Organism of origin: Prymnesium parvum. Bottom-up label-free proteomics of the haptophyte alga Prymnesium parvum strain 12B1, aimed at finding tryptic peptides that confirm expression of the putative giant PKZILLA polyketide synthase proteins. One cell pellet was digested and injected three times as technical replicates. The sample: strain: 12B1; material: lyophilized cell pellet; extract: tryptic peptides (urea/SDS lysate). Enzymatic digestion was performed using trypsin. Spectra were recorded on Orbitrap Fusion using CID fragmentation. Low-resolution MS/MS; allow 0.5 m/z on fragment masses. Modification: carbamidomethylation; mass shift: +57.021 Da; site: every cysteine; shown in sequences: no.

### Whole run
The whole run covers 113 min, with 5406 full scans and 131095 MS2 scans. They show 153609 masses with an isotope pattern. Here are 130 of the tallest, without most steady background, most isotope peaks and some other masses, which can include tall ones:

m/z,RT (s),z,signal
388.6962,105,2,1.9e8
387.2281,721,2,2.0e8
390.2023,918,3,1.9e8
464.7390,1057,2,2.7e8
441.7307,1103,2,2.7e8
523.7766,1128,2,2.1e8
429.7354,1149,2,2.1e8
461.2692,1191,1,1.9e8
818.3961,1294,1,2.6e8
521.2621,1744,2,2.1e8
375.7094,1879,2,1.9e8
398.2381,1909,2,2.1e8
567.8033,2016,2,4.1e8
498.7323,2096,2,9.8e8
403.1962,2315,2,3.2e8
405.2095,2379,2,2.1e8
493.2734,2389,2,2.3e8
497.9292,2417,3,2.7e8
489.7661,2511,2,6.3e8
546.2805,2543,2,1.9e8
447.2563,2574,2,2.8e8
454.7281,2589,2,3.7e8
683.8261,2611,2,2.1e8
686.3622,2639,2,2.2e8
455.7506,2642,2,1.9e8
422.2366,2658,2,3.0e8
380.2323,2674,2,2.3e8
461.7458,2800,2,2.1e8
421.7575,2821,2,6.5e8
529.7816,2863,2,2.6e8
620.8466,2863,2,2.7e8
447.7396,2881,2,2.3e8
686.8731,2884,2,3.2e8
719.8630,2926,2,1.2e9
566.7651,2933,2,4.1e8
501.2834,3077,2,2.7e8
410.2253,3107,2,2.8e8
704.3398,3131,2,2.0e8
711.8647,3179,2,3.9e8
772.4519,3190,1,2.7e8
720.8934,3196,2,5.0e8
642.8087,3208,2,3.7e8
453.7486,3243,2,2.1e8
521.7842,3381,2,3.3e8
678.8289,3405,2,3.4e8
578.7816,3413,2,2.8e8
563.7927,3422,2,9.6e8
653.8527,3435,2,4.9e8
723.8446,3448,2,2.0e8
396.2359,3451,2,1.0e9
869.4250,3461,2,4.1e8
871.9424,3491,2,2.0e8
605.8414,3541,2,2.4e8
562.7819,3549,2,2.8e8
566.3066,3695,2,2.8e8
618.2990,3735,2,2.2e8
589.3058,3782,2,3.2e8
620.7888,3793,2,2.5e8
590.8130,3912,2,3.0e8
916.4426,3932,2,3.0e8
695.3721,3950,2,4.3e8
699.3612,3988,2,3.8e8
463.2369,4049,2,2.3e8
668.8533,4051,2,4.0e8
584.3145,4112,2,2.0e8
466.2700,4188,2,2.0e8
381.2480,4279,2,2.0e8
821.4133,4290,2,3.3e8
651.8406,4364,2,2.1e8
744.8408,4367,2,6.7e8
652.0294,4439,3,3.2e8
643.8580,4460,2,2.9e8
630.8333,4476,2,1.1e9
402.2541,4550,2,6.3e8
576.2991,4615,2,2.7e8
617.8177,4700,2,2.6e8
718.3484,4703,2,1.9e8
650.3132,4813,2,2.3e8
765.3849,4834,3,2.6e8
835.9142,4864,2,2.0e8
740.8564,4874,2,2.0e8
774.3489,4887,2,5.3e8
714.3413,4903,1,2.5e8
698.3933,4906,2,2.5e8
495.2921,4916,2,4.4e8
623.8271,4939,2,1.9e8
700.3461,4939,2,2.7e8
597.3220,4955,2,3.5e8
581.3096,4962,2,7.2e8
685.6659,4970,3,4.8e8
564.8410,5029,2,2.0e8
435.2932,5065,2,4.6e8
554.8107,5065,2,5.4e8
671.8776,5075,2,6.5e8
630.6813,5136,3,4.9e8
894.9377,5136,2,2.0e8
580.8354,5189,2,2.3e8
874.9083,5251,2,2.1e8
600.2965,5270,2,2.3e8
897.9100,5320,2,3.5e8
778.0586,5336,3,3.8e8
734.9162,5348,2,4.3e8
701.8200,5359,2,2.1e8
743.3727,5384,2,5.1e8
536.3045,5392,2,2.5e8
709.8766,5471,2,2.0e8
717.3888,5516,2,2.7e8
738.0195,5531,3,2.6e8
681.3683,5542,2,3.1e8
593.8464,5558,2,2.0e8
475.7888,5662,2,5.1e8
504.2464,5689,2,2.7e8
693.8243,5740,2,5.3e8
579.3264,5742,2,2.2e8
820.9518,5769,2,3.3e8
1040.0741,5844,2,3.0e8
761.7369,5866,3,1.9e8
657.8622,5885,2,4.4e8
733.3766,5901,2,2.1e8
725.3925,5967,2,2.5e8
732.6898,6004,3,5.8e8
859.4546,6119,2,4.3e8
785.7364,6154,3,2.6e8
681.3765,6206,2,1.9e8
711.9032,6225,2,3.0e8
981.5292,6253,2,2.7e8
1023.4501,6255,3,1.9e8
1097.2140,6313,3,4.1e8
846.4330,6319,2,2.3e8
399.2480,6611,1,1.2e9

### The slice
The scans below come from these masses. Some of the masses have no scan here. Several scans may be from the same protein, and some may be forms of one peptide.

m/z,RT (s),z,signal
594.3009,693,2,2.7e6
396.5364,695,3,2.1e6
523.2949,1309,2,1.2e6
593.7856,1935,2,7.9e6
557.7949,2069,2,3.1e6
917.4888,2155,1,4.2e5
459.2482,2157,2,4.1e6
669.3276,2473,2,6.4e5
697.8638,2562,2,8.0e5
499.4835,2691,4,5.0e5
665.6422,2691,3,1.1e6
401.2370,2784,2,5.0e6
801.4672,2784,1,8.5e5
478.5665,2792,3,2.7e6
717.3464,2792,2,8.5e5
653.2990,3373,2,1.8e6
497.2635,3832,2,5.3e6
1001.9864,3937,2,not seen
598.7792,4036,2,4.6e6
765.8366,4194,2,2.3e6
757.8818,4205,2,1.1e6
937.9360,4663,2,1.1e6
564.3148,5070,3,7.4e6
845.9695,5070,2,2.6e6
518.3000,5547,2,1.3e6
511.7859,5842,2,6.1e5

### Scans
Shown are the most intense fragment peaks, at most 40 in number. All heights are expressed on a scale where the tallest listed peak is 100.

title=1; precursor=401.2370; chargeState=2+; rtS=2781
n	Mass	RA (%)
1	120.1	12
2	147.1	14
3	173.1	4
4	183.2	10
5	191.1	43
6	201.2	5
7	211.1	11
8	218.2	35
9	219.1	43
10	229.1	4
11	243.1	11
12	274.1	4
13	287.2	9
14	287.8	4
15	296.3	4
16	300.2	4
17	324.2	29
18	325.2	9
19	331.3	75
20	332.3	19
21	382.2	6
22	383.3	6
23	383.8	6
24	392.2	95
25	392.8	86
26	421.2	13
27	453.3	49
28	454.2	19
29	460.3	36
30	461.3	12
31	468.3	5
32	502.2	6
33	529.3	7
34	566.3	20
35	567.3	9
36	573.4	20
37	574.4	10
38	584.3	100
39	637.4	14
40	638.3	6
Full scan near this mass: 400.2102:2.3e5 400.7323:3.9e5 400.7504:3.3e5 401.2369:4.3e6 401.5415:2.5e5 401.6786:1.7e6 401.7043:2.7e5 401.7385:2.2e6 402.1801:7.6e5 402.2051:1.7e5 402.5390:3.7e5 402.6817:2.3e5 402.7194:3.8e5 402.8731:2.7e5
Matched peaks: 147.1 -> y1, 211.1 -> b2-18, 218.2 -> y2, 229.1 -> b2, 287.2 -> y5^2, 324.2 -> b3-18, 331.3 -> y3, 392.2 -> prec-18^2, 453.3 -> b4-18, 454.2 -> b4-18+i, 460.3 -> y4, 461.3 -> y4+i, 566.3 -> b5-18, 567.3 -> b5-18+i, 573.4 -> y5, 584.3 -> b5, 637.4 -> b6-18, 638.3 -> b6-18+i
Call: EVLELAK, strong
Source protein: ornithine carbamoyltransferase (AB1Y20_003734, A0AB34J7E8)

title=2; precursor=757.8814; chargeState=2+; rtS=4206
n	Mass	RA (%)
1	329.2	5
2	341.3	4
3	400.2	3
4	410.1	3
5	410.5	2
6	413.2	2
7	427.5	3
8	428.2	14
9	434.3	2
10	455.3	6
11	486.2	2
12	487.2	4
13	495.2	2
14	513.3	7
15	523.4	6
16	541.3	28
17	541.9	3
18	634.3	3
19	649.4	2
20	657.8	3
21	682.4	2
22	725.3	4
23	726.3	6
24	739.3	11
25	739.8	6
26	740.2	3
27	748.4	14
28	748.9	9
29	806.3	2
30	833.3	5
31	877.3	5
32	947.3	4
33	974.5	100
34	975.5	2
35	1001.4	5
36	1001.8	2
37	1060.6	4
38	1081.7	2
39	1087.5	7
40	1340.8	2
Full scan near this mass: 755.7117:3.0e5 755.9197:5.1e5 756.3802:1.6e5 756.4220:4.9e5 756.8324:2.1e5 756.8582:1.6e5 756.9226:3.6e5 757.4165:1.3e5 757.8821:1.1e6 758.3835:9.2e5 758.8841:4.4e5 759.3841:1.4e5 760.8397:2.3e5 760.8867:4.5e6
Matched peaks: 329.2 -> b3, 400.2 -> a4, 428.2 -> b4, 434.3 -> y3, 513.3 -> a5, 523.4 -> b5-18, 541.3 -> b5, 634.3 -> y5, 657.8 -> y12^2, 748.4 -> prec-18^2, 877.3 -> y8, 974.5 -> y9, 975.5 -> y9+i, 1081.7 -> b11, 1087.5 -> y10
Call: SLQVIPGGEAEQMR, very strong
Source protein: Acyltransferase (AB1Y20_012001, A0AB34IM79)

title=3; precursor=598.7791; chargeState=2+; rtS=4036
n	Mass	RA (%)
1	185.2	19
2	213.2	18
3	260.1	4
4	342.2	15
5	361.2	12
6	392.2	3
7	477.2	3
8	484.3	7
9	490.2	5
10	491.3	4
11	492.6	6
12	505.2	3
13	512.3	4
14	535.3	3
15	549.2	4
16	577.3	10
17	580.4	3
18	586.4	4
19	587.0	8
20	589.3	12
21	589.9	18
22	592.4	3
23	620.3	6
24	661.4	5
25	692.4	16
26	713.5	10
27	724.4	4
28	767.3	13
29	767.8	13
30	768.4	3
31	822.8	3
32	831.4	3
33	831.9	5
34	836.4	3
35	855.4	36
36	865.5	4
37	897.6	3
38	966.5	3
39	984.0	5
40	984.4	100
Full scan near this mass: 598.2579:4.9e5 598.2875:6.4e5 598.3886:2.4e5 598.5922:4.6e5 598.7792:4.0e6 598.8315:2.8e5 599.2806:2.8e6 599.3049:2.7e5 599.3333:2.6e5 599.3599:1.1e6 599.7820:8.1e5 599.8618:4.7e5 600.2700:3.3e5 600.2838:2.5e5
Matched peaks: 185.2 -> a2, 213.2 -> b2, 342.2 -> b3, 361.2 -> y2, 490.2 -> y3, 492.6 -> y7^2, 505.2 -> b4, 577.3 -> y4, 589.9 -> prec-18^2, 592.4 -> a5, 620.3 -> b5, 692.4 -> y5, 836.4 -> b7, 855.4 -> y6, 966.5 -> y7-18, 984.4 -> y7
Call: VIEYDSEWR, very strong
Source protein: serine--tRNA ligase (AB1Y20_003717, A0AB34J7L4)

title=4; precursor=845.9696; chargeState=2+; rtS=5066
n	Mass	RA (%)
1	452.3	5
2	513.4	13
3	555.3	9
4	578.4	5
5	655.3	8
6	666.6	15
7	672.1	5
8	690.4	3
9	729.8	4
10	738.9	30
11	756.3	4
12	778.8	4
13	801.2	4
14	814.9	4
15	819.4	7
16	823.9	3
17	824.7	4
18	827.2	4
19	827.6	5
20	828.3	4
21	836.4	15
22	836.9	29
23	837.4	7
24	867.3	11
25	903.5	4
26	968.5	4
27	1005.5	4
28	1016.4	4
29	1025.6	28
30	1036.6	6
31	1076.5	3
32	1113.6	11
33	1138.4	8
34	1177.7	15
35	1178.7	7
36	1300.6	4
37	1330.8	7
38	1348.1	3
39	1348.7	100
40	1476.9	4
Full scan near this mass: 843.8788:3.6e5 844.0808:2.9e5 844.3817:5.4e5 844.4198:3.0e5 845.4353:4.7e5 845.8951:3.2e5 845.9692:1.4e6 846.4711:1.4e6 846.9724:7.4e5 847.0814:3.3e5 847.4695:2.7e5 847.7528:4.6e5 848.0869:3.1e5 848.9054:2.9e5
Matched peaks: 513.4 -> y9^2, 655.3 -> y5, 666.6 -> b6, 738.9 -> y13^2, 824.7 -> b8, 836.9 -> prec-18^2, 867.3 -> y7, 903.5 -> b9-18, 968.5 -> y8, 1025.6 -> y9, 1036.6 -> b10, 1138.4 -> y10, 1300.6 -> b12, 1330.8 -> y12-18, 1348.7 -> y12, 1476.9 -> y13
Call: TIKPILGTPDYTPFK, very strong
Source protein: ornithine carbamoyltransferase (AB1Y20_003734, A0AB34J7E8)

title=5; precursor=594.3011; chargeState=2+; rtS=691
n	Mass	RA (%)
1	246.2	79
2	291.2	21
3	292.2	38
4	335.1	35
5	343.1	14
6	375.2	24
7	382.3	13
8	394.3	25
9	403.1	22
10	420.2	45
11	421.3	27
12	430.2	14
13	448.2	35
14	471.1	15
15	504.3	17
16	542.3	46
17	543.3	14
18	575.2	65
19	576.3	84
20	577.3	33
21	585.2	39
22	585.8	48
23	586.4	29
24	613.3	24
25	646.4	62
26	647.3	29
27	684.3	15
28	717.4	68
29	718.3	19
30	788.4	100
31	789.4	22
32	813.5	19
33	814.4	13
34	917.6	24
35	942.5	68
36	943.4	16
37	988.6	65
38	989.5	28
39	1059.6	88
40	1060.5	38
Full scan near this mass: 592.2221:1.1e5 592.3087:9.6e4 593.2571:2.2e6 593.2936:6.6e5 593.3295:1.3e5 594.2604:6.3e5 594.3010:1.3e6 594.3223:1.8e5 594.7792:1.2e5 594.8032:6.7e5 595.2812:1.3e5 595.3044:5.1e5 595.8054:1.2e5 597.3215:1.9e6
Matched peaks: 246.2 -> y2, 375.2 -> y3, 382.3 -> b4-18, 471.1 -> b5, 504.3 -> y4, 542.3 -> b6, 543.3 -> b6+i, 575.2 -> y5, 585.2 -> prec-18^2, 613.3 -> b7, 646.4 -> y6, 647.3 -> y6+i, 684.3 -> b8, 717.4 -> y7, 718.3 -> y7+i, 788.4 -> y8, 789.4 -> y8+i, 813.5 -> b9, 917.6 -> y9, 942.5 -> b10, 943.4 -> b10+i, 988.6 -> y10, 989.5 -> y10+i, 1059.6 -> y11, 1060.5 -> y11+i
Call: KAAEAAAAEEAR, very strong
Source protein: serine--tRNA ligase (AB1Y20_003717, A0AB34J7L4)

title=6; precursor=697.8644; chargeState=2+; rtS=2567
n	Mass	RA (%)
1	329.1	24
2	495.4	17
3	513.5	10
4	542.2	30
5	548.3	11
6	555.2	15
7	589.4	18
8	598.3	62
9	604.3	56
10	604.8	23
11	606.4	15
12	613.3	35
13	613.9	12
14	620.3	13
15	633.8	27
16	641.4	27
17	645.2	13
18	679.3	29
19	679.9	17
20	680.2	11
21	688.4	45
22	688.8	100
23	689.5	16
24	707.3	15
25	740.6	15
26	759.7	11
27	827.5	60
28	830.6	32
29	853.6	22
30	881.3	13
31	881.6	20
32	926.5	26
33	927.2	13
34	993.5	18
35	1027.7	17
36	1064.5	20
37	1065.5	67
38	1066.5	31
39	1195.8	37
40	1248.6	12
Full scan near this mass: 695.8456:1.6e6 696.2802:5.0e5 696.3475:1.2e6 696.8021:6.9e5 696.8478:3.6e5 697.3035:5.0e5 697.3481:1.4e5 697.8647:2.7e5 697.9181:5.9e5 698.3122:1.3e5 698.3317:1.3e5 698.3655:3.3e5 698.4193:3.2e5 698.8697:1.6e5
Matched peaks: 548.3 -> b5-17, 633.8 -> y12^2, 688.4 -> y6, 688.8 -> prec-18^2, 707.3 -> b7, 830.6 -> y8, 993.5 -> y9, 1064.5 -> y10, 1248.6 -> b12
Call: QTTAYAAQQAITK, very strong
Source protein: Uncharacterized protein (AB1Y20_022305, A0AB34JHJ0)

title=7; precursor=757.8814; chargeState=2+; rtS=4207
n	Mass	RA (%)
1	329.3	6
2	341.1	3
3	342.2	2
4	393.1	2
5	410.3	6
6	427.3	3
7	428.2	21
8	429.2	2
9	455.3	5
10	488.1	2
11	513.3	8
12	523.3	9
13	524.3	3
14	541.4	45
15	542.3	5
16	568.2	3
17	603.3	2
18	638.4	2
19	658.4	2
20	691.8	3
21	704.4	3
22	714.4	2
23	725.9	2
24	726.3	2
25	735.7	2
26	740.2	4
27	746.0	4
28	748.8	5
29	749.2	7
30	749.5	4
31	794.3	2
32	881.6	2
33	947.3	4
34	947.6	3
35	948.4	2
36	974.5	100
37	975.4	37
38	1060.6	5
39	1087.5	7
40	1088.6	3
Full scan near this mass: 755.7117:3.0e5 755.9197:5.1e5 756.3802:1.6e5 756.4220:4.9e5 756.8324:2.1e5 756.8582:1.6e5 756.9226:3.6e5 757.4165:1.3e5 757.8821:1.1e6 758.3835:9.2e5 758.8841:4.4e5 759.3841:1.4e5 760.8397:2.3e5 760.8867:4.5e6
Same precursor as scan 2 and at about the same time. Recurring here: scan 2's b3, b4, b5, y9 and y10.
Matched peaks: 329.3 -> b3, 410.3 -> b4-18, 428.2 -> b4, 429.2 -> b4+i, 513.3 -> a5, 523.3 -> b5-18, 541.4 -> b5, 542.3 -> b5+i, 638.4 -> b6, 881.6 -> b9, 974.5 -> y9, 975.4 -> y9+i, 1087.5 -> y10, 1088.6 -> y10+i
Call: SLQVIPGGEAEQMR, very strong
Source protein: Acyltransferase (AB1Y20_012001, A0AB34IM79)

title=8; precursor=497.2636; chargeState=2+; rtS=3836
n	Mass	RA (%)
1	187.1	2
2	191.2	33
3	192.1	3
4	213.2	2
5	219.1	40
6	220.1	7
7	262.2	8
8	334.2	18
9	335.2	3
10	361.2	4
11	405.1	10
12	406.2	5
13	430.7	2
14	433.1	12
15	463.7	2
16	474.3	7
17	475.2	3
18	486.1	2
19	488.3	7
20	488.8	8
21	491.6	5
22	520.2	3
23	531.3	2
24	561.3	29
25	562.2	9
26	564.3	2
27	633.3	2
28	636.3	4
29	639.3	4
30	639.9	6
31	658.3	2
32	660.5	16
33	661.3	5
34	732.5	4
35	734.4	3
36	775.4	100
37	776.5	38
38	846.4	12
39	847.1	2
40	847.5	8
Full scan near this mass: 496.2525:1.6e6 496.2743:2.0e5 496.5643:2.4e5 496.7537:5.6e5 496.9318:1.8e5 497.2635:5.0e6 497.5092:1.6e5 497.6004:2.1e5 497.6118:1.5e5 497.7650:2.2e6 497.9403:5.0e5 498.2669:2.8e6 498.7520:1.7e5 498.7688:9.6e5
Matched peaks: 191.2 -> a2, 219.1 -> b2, 262.2 -> y2, 334.2 -> b3, 361.2 -> y3, 405.1 -> a4, 433.1 -> b4, 474.3 -> y4, 488.3 -> prec-18^2, 520.2 -> b5, 561.3 -> y5, 562.2 -> y5+i, 633.3 -> b6, 660.5 -> y6, 661.3 -> y6+i, 732.5 -> b7, 775.4 -> y7, 776.5 -> y7+i, 846.4 -> y8
Call: FADVSLVDK, very strong
Source protein: serine--tRNA ligase (AB1Y20_003717, A0AB34J7L4)

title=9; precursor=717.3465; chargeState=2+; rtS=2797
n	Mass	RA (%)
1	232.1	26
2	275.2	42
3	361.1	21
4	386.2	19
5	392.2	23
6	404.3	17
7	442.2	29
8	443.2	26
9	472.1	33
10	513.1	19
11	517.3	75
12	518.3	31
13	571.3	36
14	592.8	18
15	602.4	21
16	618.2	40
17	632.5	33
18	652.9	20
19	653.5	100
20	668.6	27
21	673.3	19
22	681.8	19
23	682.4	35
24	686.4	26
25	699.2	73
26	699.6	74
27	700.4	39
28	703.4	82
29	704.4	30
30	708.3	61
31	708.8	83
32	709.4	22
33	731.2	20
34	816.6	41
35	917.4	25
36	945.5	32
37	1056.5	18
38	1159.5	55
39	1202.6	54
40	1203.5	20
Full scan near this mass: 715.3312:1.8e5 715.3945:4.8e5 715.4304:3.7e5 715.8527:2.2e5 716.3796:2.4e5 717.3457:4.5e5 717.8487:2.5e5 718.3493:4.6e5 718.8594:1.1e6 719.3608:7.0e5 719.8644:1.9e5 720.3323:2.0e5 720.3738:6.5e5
Matched peaks: 232.1 -> b2, 275.2 -> y2, 361.1 -> b3, 386.2 -> y3-18, 404.3 -> y3, 472.1 -> b4-17, 517.3 -> y4, 518.3 -> y4+i, 592.8 -> y10-18^2, 618.2 -> b5, 632.5 -> y5, 681.8 -> y11^2, 686.4 -> y6-17, 703.4 -> y6, 704.4 -> y6+i, 708.8 -> prec-18^2, 731.2 -> b6, 816.6 -> y7, 917.4 -> b8, 945.5 -> y8, 1056.5 -> y9-17, 1159.5 -> b10, 1202.6 -> y10, 1203.5 -> y10+i
Call: ACEQEIADLEKK, very strong
Source protein: serine--tRNA ligase (AB1Y20_003717, A0AB34J7L4)

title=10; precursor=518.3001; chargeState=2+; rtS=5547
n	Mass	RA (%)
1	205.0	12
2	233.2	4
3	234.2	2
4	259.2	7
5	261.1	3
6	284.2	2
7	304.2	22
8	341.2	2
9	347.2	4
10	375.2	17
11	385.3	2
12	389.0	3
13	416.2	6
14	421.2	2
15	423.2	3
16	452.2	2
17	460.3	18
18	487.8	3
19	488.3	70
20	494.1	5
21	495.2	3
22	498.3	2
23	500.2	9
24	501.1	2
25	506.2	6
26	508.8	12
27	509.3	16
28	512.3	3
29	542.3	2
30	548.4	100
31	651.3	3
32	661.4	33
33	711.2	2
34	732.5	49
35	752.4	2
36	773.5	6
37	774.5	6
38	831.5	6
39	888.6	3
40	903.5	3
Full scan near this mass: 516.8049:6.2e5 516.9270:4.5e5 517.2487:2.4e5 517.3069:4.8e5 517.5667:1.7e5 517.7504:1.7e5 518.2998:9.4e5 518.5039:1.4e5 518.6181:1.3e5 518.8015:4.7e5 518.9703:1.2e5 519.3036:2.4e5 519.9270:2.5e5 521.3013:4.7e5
Matched peaks: 205.0 -> b2, 304.2 -> b3, 347.2 -> a4, 375.2 -> b4, 460.3 -> a5, 488.3 -> b5, 509.3 -> prec-18^2, 548.4 -> y4, 661.4 -> y5, 732.5 -> y6, 831.5 -> y7, 888.6 -> y8
Call: FGVALPLYR, very strong
Source protein: Acyltransferase (AB1Y20_012001, A0AB34IM79)

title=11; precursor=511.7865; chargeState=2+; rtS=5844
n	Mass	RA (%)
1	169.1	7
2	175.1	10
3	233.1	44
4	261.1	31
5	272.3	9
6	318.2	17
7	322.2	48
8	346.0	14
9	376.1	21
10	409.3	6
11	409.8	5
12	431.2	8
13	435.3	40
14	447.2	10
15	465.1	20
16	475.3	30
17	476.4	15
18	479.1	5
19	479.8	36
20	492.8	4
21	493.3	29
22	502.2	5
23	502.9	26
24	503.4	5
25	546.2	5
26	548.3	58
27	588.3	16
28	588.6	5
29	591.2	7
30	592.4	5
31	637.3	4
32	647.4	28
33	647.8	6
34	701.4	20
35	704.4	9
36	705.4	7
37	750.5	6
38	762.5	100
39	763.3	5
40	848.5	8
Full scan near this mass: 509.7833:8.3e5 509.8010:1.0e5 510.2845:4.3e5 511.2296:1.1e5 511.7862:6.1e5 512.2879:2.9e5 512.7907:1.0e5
Matched peaks: 175.1 -> y1, 233.1 -> a2, 261.1 -> b2, 322.2 -> y2, 376.1 -> b3, 435.3 -> y3, 447.2 -> a4, 475.3 -> b4, 502.9 -> prec-18^2, 548.3 -> y4, 588.3 -> b5, 647.4 -> y5, 701.4 -> b6, 762.5 -> y6, 848.5 -> b7
Call: M(+15.99)LDVLLFR, very strong
Source protein: serine--tRNA ligase (AB1Y20_003717, A0AB34J7L4)

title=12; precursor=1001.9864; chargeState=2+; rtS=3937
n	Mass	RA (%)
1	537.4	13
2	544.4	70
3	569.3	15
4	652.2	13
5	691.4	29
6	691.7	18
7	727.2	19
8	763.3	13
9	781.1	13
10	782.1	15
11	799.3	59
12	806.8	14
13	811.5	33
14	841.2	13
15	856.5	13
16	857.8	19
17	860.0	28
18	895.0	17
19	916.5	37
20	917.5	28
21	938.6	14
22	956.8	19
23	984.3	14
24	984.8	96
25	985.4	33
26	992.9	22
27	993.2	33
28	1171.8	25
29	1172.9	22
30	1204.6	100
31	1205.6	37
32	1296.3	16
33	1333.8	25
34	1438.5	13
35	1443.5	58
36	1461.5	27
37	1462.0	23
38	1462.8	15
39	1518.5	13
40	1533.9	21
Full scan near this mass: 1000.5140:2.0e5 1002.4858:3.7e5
Matched peaks: 652.2 -> b9-18, 799.3 -> b10, 993.2 -> prec-18^2, 1204.6 -> y11, 1205.6 -> y11+i, 1333.8 -> y12, 1461.5 -> y14
Call: GSAPSAAGAEPAFDEAADLKK, weak
Source protein: serine--tRNA ligase (AB1Y20_003717, A0AB34J7L4), if the peptide is right

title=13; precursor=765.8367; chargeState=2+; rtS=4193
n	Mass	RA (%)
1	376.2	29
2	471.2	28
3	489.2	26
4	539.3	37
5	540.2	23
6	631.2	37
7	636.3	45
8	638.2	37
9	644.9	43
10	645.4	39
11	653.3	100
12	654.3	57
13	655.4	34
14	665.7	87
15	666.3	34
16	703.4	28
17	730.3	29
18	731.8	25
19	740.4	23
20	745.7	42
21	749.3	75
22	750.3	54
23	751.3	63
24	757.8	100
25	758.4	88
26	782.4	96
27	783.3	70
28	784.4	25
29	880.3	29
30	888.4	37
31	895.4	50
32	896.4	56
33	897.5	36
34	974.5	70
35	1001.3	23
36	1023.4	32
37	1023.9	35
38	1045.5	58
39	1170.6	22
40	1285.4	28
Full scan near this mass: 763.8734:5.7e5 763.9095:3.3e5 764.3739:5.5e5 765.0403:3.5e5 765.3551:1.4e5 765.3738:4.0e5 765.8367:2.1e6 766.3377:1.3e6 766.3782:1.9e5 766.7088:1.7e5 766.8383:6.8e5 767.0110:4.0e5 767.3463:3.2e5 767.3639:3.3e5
Matched peaks: 376.2 -> y3, 539.3 -> y4, 636.3 -> b5, 653.3 -> y5, 654.3 -> y5+i, 730.3 -> y11^2, 749.3 -> b6, 782.4 -> y6, 895.4 -> y7
Call: AMCCLIENYQTK, very strong
Source protein: serine--tRNA ligase (AB1Y20_003717, A0AB34J7L4)

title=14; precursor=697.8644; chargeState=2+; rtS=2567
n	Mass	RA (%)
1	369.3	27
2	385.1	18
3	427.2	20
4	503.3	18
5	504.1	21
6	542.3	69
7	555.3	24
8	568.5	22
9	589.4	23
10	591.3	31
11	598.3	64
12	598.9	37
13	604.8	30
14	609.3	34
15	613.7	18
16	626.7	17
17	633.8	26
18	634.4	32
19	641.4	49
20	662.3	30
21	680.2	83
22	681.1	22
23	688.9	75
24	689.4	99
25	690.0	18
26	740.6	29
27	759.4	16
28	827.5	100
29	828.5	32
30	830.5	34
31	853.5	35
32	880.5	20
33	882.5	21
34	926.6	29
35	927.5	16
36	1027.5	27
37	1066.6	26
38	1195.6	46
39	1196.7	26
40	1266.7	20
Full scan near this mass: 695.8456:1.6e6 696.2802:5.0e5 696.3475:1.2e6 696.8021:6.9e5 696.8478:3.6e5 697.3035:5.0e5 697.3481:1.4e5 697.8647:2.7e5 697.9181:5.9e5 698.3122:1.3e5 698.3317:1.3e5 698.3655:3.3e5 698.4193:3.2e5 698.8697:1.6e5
Matched peaks: 385.1 -> b4-17, 633.8 -> y12^2, 688.9 -> prec-18^2, 759.4 -> y7, 830.5 -> y8, 1266.7 -> y12
Call: QTTAYAAQQAITK, strong
Source protein: Uncharacterized protein (AB1Y20_022305, A0AB34JHJ0)

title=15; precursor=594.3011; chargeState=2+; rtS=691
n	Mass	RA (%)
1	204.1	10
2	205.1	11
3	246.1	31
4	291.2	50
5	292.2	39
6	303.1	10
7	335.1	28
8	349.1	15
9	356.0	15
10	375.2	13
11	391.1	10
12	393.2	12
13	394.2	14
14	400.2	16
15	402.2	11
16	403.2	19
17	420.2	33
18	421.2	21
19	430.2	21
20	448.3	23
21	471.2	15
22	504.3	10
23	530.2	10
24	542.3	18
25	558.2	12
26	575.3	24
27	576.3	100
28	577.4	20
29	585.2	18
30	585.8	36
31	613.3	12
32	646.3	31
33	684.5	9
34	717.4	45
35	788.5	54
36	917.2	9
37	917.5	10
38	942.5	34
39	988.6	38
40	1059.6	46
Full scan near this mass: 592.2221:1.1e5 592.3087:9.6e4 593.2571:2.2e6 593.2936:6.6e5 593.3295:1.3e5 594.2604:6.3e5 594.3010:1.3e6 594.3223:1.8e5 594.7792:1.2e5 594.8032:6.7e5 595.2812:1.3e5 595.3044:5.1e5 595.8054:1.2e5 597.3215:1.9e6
The same precursor as scan 5 and at about the same time. The peaks in common include scan 5's y4, y5, y6, y7, y8, y9, y10 and y11.
Matched peaks: 246.1 -> y2, 375.2 -> y3, 400.2 -> b4, 471.2 -> b5, 504.3 -> y4, 530.2 -> y11^2, 542.3 -> b6, 558.2 -> y5-17, 575.3 -> y5, 585.8 -> prec-18^2, 613.3 -> b7, 646.3 -> y6, 684.5 -> b8, 717.4 -> y7, 788.5 -> y8, 917.5 -> y9, 942.5 -> b10, 988.6 -> y10, 1059.6 -> y11
Call: KAAEAAAAEEAR, very strong
Source protein: serine--tRNA ligase (AB1Y20_003717, A0AB34J7L4)

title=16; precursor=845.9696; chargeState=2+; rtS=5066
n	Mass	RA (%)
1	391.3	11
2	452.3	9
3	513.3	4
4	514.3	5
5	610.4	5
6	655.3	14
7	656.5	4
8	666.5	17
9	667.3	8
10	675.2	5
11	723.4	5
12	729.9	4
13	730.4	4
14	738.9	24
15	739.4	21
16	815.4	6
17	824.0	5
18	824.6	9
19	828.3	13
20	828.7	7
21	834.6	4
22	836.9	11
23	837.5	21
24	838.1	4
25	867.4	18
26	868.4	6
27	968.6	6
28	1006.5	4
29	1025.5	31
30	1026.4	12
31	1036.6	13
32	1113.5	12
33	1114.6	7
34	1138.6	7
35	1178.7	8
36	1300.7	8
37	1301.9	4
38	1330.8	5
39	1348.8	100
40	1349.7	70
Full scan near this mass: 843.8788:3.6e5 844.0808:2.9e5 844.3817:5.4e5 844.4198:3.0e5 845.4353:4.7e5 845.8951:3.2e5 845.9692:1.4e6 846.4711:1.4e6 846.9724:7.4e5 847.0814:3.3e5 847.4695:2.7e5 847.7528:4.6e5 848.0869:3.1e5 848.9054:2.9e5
Same precursor as scan 4 and at about the same time. The peaks in common include that scan's y5, y7, y8, y9, y9^2, y10, y12 and y13^2.
Matched peaks: 391.3 -> y3, 452.3 -> b9-18^2, 513.3 -> y9^2, 655.3 -> y5, 656.5 -> y5+i, 666.5 -> b6, 667.3 -> b6+i, 723.4 -> b7, 729.9 -> y13-18^2, 738.9 -> y13^2, 824.6 -> b8, 836.9 -> prec-18^2, 867.4 -> y7, 868.4 -> y7+i, 968.6 -> y8, 1025.5 -> y9, 1026.4 -> y9+i, 1036.6 -> b10, 1138.6 -> y10, 1300.7 -> b12, 1330.8 -> y12-18, 1348.8 -> y12, 1349.7 -> y12+i
Call: TIKPILGTPDYTPFK, very strong
Source protein: ornithine carbamoyltransferase (AB1Y20_003734, A0AB34J7E8)

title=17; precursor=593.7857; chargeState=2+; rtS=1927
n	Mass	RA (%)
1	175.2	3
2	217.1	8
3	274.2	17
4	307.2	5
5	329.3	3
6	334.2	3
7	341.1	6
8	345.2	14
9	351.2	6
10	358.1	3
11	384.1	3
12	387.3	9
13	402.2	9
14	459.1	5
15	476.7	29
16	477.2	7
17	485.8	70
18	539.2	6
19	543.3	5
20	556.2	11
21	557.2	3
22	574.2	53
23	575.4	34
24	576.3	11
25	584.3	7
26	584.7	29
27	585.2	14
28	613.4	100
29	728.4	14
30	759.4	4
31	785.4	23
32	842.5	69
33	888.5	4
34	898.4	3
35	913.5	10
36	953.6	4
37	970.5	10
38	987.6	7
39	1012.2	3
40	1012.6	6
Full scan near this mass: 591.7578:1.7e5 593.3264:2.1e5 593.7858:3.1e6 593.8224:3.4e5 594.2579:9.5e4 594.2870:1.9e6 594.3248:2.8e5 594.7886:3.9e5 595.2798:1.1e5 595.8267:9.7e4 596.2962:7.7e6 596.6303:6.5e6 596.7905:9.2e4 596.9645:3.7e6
Matched peaks: 175.2 -> y1, 217.1 -> b2, 274.2 -> y2, 307.2 -> y5^2, 345.2 -> b3, 384.1 -> b4-18, 387.3 -> y3, 402.2 -> b4, 459.1 -> b5, 485.8 -> y9^2, 543.3 -> y10^2, 556.2 -> b6-18, 574.2 -> b6, 584.7 -> prec-18^2, 613.4 -> y5, 728.4 -> y6, 785.4 -> y7, 842.5 -> y8, 913.5 -> b9, 953.6 -> y9-17, 970.5 -> y9, 1012.6 -> b10
Call: TDQGGDPEIVR, very strong
Source protein: serine--tRNA ligase (AB1Y20_003717, A0AB34J7L4)

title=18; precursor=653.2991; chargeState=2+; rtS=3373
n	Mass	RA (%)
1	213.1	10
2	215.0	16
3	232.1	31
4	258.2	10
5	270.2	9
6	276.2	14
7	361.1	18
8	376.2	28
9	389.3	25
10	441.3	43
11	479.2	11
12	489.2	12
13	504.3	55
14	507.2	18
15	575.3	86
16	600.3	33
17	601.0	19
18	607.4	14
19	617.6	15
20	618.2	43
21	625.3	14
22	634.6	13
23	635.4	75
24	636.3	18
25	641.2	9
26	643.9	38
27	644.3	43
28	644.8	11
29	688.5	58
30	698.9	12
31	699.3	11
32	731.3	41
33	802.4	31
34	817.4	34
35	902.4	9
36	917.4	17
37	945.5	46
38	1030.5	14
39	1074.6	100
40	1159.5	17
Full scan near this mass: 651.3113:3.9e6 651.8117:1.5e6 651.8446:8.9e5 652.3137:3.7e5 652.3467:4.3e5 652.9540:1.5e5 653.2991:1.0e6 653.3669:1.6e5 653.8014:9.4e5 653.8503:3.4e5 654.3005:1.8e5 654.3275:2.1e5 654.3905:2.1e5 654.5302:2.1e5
Relative to scan 9, this peptide measures about 128.09 Da lighter. Recurring here: that scan's b2, b3, b5, b6, b8 and b10. Moved by the same mass: that scan's y3 to 276.2 (y2 here), y4 to 389.3 (y3 here), y5 to 504.3 (y4 here), y6 to 575.3 (y5 here), y7 to 688.5 (y6 here).
Matched peaks: 215.0 -> b2-17, 232.1 -> b2, 258.2 -> y2-18, 276.2 -> y2, 361.1 -> b3, 389.3 -> y3, 489.2 -> b4, 504.3 -> y4, 575.3 -> y5, 618.2 -> b5, 644.3 -> prec-18^2, 688.5 -> y6, 731.3 -> b6, 802.4 -> b7, 817.4 -> y7, 917.4 -> b8, 945.5 -> y8, 1030.5 -> b9, 1074.6 -> y9, 1159.5 -> b10
Call: ACEQEIADLEK, very strong
Source protein: serine--tRNA ligase (AB1Y20_003717, A0AB34J7L4)

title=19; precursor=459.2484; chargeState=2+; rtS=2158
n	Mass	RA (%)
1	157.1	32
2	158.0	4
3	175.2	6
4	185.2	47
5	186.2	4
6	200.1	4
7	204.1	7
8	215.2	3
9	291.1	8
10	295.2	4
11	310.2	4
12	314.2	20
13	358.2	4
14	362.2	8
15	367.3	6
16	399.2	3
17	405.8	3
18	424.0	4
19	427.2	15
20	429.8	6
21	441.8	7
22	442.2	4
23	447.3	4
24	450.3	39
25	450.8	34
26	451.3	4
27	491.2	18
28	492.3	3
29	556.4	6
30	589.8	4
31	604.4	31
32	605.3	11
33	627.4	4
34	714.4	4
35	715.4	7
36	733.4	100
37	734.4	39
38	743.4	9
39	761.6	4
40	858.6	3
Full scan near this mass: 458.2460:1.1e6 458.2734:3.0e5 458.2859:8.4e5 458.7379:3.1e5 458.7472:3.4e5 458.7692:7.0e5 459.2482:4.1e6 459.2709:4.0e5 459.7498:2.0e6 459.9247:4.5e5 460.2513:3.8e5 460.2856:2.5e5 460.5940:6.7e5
Matched peaks: 157.1 -> a2, 185.2 -> b2, 204.1 -> y2, 291.1 -> y3, 314.2 -> b3, 362.2 -> y4, 367.3 -> y7^2, 427.2 -> b4, 450.3 -> prec-18^2, 491.2 -> y5, 492.3 -> y5+i, 556.4 -> b5, 604.4 -> y6, 605.3 -> y6+i, 627.4 -> b6, 714.4 -> b7, 715.4 -> y7-18, 733.4 -> y7, 734.4 -> y7+i, 743.4 -> a8
Call: ALELEASGK, very strong
Source protein: serine--tRNA ligase (AB1Y20_003717, A0AB34J7L4)

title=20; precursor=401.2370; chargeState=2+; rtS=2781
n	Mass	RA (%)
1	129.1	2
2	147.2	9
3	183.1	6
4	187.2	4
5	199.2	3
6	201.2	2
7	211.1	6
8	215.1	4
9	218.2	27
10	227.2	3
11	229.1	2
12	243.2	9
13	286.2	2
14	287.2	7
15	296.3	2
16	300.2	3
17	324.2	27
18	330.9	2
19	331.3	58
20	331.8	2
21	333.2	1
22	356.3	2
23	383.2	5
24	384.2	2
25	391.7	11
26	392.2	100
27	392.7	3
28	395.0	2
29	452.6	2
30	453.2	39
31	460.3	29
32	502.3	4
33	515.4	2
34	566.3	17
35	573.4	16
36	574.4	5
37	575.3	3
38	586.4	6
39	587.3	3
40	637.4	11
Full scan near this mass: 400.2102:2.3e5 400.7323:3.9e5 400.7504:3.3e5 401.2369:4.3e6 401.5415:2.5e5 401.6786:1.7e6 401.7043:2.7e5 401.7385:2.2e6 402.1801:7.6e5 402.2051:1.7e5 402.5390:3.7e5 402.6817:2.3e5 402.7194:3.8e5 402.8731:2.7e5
The same precursor as scan 1 and at about the same time. Shared peaks include scan 1's b2, y1, y2, y3, y4, y5 and y5^2.
Matched peaks: 129.1 -> y1-18, 147.2 -> y1, 211.1 -> b2-18, 218.2 -> y2, 229.1 -> b2, 287.2 -> y5^2, 324.2 -> b3-18, 331.3 -> y3, 392.2 -> prec-18^2, 453.2 -> b4-18, 460.3 -> y4, 566.3 -> b5-18, 573.4 -> y5, 574.4 -> y5+i, 637.4 -> b6-18
Call: EVLELAK, strong
Source protein: ornithine carbamoyltransferase (AB1Y20_003734, A0AB34J7E8)

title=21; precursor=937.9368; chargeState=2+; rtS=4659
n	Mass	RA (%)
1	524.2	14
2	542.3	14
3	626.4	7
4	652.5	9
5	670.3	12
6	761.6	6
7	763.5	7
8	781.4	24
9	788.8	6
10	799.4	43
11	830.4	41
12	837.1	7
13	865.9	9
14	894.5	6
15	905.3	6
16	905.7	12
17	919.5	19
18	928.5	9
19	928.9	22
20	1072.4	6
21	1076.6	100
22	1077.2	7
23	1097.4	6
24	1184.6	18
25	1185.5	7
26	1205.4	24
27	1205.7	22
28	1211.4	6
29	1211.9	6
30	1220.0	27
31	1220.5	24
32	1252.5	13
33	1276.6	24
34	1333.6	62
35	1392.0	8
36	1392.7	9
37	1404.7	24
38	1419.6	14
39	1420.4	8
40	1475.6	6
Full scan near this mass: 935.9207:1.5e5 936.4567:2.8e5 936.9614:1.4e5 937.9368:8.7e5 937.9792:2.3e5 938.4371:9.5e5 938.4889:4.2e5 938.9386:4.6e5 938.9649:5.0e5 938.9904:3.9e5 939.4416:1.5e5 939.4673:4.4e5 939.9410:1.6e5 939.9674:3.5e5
Matched peaks: 524.2 -> b7-18, 542.3 -> b7, 670.3 -> b9, 761.6 -> y7, 781.4 -> b10-18, 799.4 -> b10, 830.4 -> y17^2, 865.9 -> y18^2, 928.9 -> prec-18^2, 1076.6 -> y10, 1205.7 -> y11, 1211.4 -> b14-18, 1276.6 -> y12, 1333.6 -> y13, 1404.7 -> y14, 1475.6 -> y15
Call: GSAPSAAGAEPAFDEAADLK, very strong
Source protein: serine--tRNA ligase (AB1Y20_003717, A0AB34J7L4)

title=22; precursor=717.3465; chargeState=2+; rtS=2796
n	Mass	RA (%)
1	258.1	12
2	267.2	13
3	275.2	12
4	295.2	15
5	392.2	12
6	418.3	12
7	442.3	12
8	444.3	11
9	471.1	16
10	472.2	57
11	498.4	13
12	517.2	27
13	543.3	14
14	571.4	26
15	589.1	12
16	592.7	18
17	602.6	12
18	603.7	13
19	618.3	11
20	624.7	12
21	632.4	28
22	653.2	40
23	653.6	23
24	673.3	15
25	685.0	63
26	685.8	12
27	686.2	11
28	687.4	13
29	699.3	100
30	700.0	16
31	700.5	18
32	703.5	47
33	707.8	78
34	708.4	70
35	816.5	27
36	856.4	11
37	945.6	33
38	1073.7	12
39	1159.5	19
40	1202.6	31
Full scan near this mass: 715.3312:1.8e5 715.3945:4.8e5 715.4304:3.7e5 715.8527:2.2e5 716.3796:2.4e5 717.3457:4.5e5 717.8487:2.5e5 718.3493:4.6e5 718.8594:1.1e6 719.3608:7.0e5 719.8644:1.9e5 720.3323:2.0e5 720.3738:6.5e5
The same precursor as scan 9 and at about the same time. Recurring here: that scan's b10, y2, y4, y5, y6, y7, y8 and y10.
Matched peaks: 275.2 -> y2, 471.1 -> b4-18, 472.2 -> b4-17, 517.2 -> y4, 618.3 -> b5, 632.4 -> y5, 703.5 -> y6, 708.4 -> prec-18^2, 816.5 -> y7, 945.6 -> y8, 1073.7 -> y9, 1159.5 -> b10, 1202.6 -> y10
Call: ACEQEIADLEKK, very strong
Source protein: serine--tRNA ligase (AB1Y20_003717, A0AB34J7L4)

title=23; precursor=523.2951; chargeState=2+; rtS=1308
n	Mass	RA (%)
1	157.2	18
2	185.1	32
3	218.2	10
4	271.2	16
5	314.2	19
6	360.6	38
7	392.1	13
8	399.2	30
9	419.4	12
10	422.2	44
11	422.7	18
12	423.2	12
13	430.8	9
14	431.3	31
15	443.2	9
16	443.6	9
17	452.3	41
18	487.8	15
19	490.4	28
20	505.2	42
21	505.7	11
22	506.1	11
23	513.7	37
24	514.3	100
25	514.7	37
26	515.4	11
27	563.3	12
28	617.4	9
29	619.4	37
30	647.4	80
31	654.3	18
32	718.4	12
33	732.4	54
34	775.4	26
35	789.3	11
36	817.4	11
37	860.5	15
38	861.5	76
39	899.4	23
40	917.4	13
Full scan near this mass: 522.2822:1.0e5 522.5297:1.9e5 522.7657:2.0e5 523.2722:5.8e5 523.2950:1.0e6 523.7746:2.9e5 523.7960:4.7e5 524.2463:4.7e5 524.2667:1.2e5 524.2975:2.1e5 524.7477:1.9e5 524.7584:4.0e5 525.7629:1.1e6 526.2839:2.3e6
Compared with scan 19, the neutral mass is about 128.09 Da heavier. The peaks in common include scan 19's b2. Moved by the same mass: scan 19's y3 to 419.4 (y4 here), y4 to 490.4 (y5 here), y5 to 619.4 (y6 here), y6 to 732.4 (y7 here), y7 to 861.5 (y8 here).
Matched peaks: 157.2 -> a2, 185.1 -> b2, 314.2 -> b3 or y3-18, 419.4 -> y4, 431.3 -> y8^2, 487.8 -> y9^2, 490.4 -> y5, 514.3 -> prec-18^2, 619.4 -> y6, 732.4 -> y7, 861.5 -> y8, 899.4 -> b9
Call: ALELEASGKK, very strong
Source protein: serine--tRNA ligase (AB1Y20_003717, A0AB34J7L4)

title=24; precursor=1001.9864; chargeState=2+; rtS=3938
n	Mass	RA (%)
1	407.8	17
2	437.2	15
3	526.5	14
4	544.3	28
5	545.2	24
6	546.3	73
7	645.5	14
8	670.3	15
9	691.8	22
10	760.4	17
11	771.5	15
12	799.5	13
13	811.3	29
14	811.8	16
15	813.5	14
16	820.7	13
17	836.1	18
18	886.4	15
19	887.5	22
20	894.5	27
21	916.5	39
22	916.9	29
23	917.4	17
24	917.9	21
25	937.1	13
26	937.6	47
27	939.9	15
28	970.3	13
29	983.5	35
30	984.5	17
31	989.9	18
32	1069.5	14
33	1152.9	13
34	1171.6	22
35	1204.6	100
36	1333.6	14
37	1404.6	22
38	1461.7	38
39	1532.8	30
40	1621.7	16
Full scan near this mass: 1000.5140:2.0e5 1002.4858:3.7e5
Compared with scan 21, the neutral mass is about 128.10 Da heavier. Recurring here: scan 21's b9 and b10. Moved by the same mass: that scan's y10 to 1204.6 (y11 here), y11 to 1333.6 (y12 here), y12 to 1404.6 (y13 here), y13 to 1461.7 (y14 here), y14 to 1532.8 (y15 here).
Matched peaks: 645.5 -> y6, 670.3 -> b9, 799.5 -> b10, 894.5 -> y18^2, 1204.6 -> y11, 1333.6 -> y12, 1404.6 -> y13, 1461.7 -> y14, 1532.8 -> y15
Call: GSAPSAAGAEPAFDEAADLKK, strong
Source protein: serine--tRNA ligase (AB1Y20_003717, A0AB34J7L4)

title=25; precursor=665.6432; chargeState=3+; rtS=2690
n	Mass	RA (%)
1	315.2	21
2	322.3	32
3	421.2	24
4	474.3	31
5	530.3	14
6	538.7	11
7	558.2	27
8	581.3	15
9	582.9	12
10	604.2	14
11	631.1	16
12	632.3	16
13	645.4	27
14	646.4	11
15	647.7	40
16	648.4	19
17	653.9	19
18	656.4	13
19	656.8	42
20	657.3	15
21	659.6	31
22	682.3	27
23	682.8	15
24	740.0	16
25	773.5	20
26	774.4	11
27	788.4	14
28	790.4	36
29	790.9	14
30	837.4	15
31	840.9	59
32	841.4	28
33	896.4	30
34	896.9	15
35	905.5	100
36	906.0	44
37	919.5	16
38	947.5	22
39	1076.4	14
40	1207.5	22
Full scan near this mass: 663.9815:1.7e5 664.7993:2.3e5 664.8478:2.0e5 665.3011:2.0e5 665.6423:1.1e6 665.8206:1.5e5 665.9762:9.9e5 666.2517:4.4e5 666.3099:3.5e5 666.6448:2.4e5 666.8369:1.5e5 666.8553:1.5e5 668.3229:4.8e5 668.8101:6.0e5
Matched peaks: 315.2 -> b3, 322.3 -> y2, 421.2 -> y3, 474.3 -> y8^2, 538.7 -> y9^2, 558.2 -> y4, 604.2 -> y10^2 or y16^3, 632.3 -> b6, 645.4 -> y5, 646.4 -> y5+i, 653.9 -> y11^2, 659.6 -> prec-18^3, 682.3 -> y12^2, 740.0 -> y13^2, 773.5 -> y6, 774.4 -> y6+i, 788.4 -> b8, 790.4 -> y14^2, 837.4 -> b16^2, 840.9 -> y15^2, 896.4 -> y16-18^2, 905.5 -> y16^2, 919.5 -> b9, 947.5 -> y8, 1076.4 -> y9, 1207.5 -> y10
Call: GKETTDGVMESSQSHVFR, very strong
Source protein: ornithine carbamoyltransferase (AB1Y20_003734, A0AB34J7E8)

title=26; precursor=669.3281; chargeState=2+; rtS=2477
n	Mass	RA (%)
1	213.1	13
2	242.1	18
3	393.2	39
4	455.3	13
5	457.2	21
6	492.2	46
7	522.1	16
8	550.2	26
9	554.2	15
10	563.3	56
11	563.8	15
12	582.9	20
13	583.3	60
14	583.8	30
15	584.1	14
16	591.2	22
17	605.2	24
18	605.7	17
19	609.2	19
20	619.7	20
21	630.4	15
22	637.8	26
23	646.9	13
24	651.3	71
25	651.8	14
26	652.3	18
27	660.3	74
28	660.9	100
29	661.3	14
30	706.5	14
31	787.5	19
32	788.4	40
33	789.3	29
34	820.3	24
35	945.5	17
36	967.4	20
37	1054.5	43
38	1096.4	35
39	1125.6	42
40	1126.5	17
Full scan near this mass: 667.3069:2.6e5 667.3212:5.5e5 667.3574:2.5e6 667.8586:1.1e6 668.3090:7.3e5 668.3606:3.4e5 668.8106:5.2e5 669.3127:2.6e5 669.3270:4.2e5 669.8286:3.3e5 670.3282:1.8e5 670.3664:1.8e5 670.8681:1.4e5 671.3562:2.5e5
Matched peaks: 213.1 -> b2, 393.2 -> y3, 492.2 -> y4, 554.2 -> y10-18^2, 563.3 -> y10^2, 591.2 -> y5, 619.7 -> y11^2, 660.3 -> prec-18^2, 820.3 -> y7, 945.5 -> b9, 967.4 -> y8, 1054.5 -> y9, 1125.6 -> y10, 1126.5 -> y10+i
Call: VLASM(+15.99)NDVVM(+15.99)AR, very strong
Source protein: ornithine carbamoyltransferase (AB1Y20_003734, A0AB34J7E8)

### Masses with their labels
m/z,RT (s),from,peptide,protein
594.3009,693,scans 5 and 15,KAAEAAAAEEAR,serine--tRNA ligase (A0AB34J7L4)
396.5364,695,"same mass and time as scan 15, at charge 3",KAAEAAAAEEAR,serine--tRNA ligase (A0AB34J7L4)
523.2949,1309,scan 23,ALELEASGKK,serine--tRNA ligase (A0AB34J7L4)
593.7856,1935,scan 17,TDQGGDPEIVR,serine--tRNA ligase (A0AB34J7L4)
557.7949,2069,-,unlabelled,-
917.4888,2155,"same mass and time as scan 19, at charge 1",ALELEASGK,serine--tRNA ligase (A0AB34J7L4)
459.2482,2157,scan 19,ALELEASGK,serine--tRNA ligase (A0AB34J7L4)
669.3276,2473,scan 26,VLASM(+15.99)NDVVM(+15.99)AR,ornithine carbamoyltransferase (A0AB34J7E8)
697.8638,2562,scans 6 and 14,QTTAYAAQQAITK,Uncharacterized protein (A0AB34JHJ0)
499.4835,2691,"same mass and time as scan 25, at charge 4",GKETTDGVMESSQSHVFR,ornithine carbamoyltransferase (A0AB34J7E8)
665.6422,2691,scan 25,GKETTDGVMESSQSHVFR,ornithine carbamoyltransferase (A0AB34J7E8)
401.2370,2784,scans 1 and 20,EVLELAK,ornithine carbamoyltransferase (A0AB34J7E8)
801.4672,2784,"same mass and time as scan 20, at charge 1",EVLELAK,ornithine carbamoyltransferase (A0AB34J7E8)
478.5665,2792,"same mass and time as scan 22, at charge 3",ACEQEIADLEKK,serine--tRNA ligase (A0AB34J7L4)
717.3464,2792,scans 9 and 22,ACEQEIADLEKK,serine--tRNA ligase (A0AB34J7L4)
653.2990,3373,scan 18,ACEQEIADLEK,serine--tRNA ligase (A0AB34J7L4)
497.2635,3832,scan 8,FADVSLVDK,serine--tRNA ligase (A0AB34J7L4)
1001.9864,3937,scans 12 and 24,GSAPSAAGAEPAFDEAADLKK,serine--tRNA ligase (A0AB34J7L4)
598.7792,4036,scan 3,VIEYDSEWR,serine--tRNA ligase (A0AB34J7L4)
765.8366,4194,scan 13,AMCCLIENYQTK,serine--tRNA ligase (A0AB34J7L4)
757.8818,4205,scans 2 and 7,SLQVIPGGEAEQMR,Acyltransferase (A0AB34IM79)
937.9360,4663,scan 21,GSAPSAAGAEPAFDEAADLK,serine--tRNA ligase (A0AB34J7L4)
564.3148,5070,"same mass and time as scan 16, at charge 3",TIKPILGTPDYTPFK,ornithine carbamoyltransferase (A0AB34J7E8)
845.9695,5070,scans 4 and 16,TIKPILGTPDYTPFK,ornithine carbamoyltransferase (A0AB34J7E8)
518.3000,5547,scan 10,FGVALPLYR,Acyltransferase (A0AB34IM79)
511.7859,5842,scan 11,M(+15.99)LDVLLFR,serine--tRNA ligase (A0AB34J7L4)

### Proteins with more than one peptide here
- Scans 1, 4, 16, 20, 25 and 26: 4 peptides of ornithine carbamoyltransferase (AB1Y20_003734, A0AB34J7E8). These scans cover residues 53-74, 125-136 and 302-319 of its 341 residues.
- Scans 2, 7 and 10: 2 peptides of Acyltransferase (AB1Y20_012001, A0AB34IM79). These scans cover residues 231-244 and 305-313 of its 403 residues.
- Scans 3, 5, 8, 9, 11, 13, 15, 17, 18, 19, 21, 22, 23 and 24: 12 peptides of serine--tRNA ligase (AB1Y20_003717, A0AB34J7L4). These scans cover residues 1-19, 26-43, 83-94, 401-412, 510-530, 538-549 and 553-562 of its 593 residues. Scan 12 may belong here too.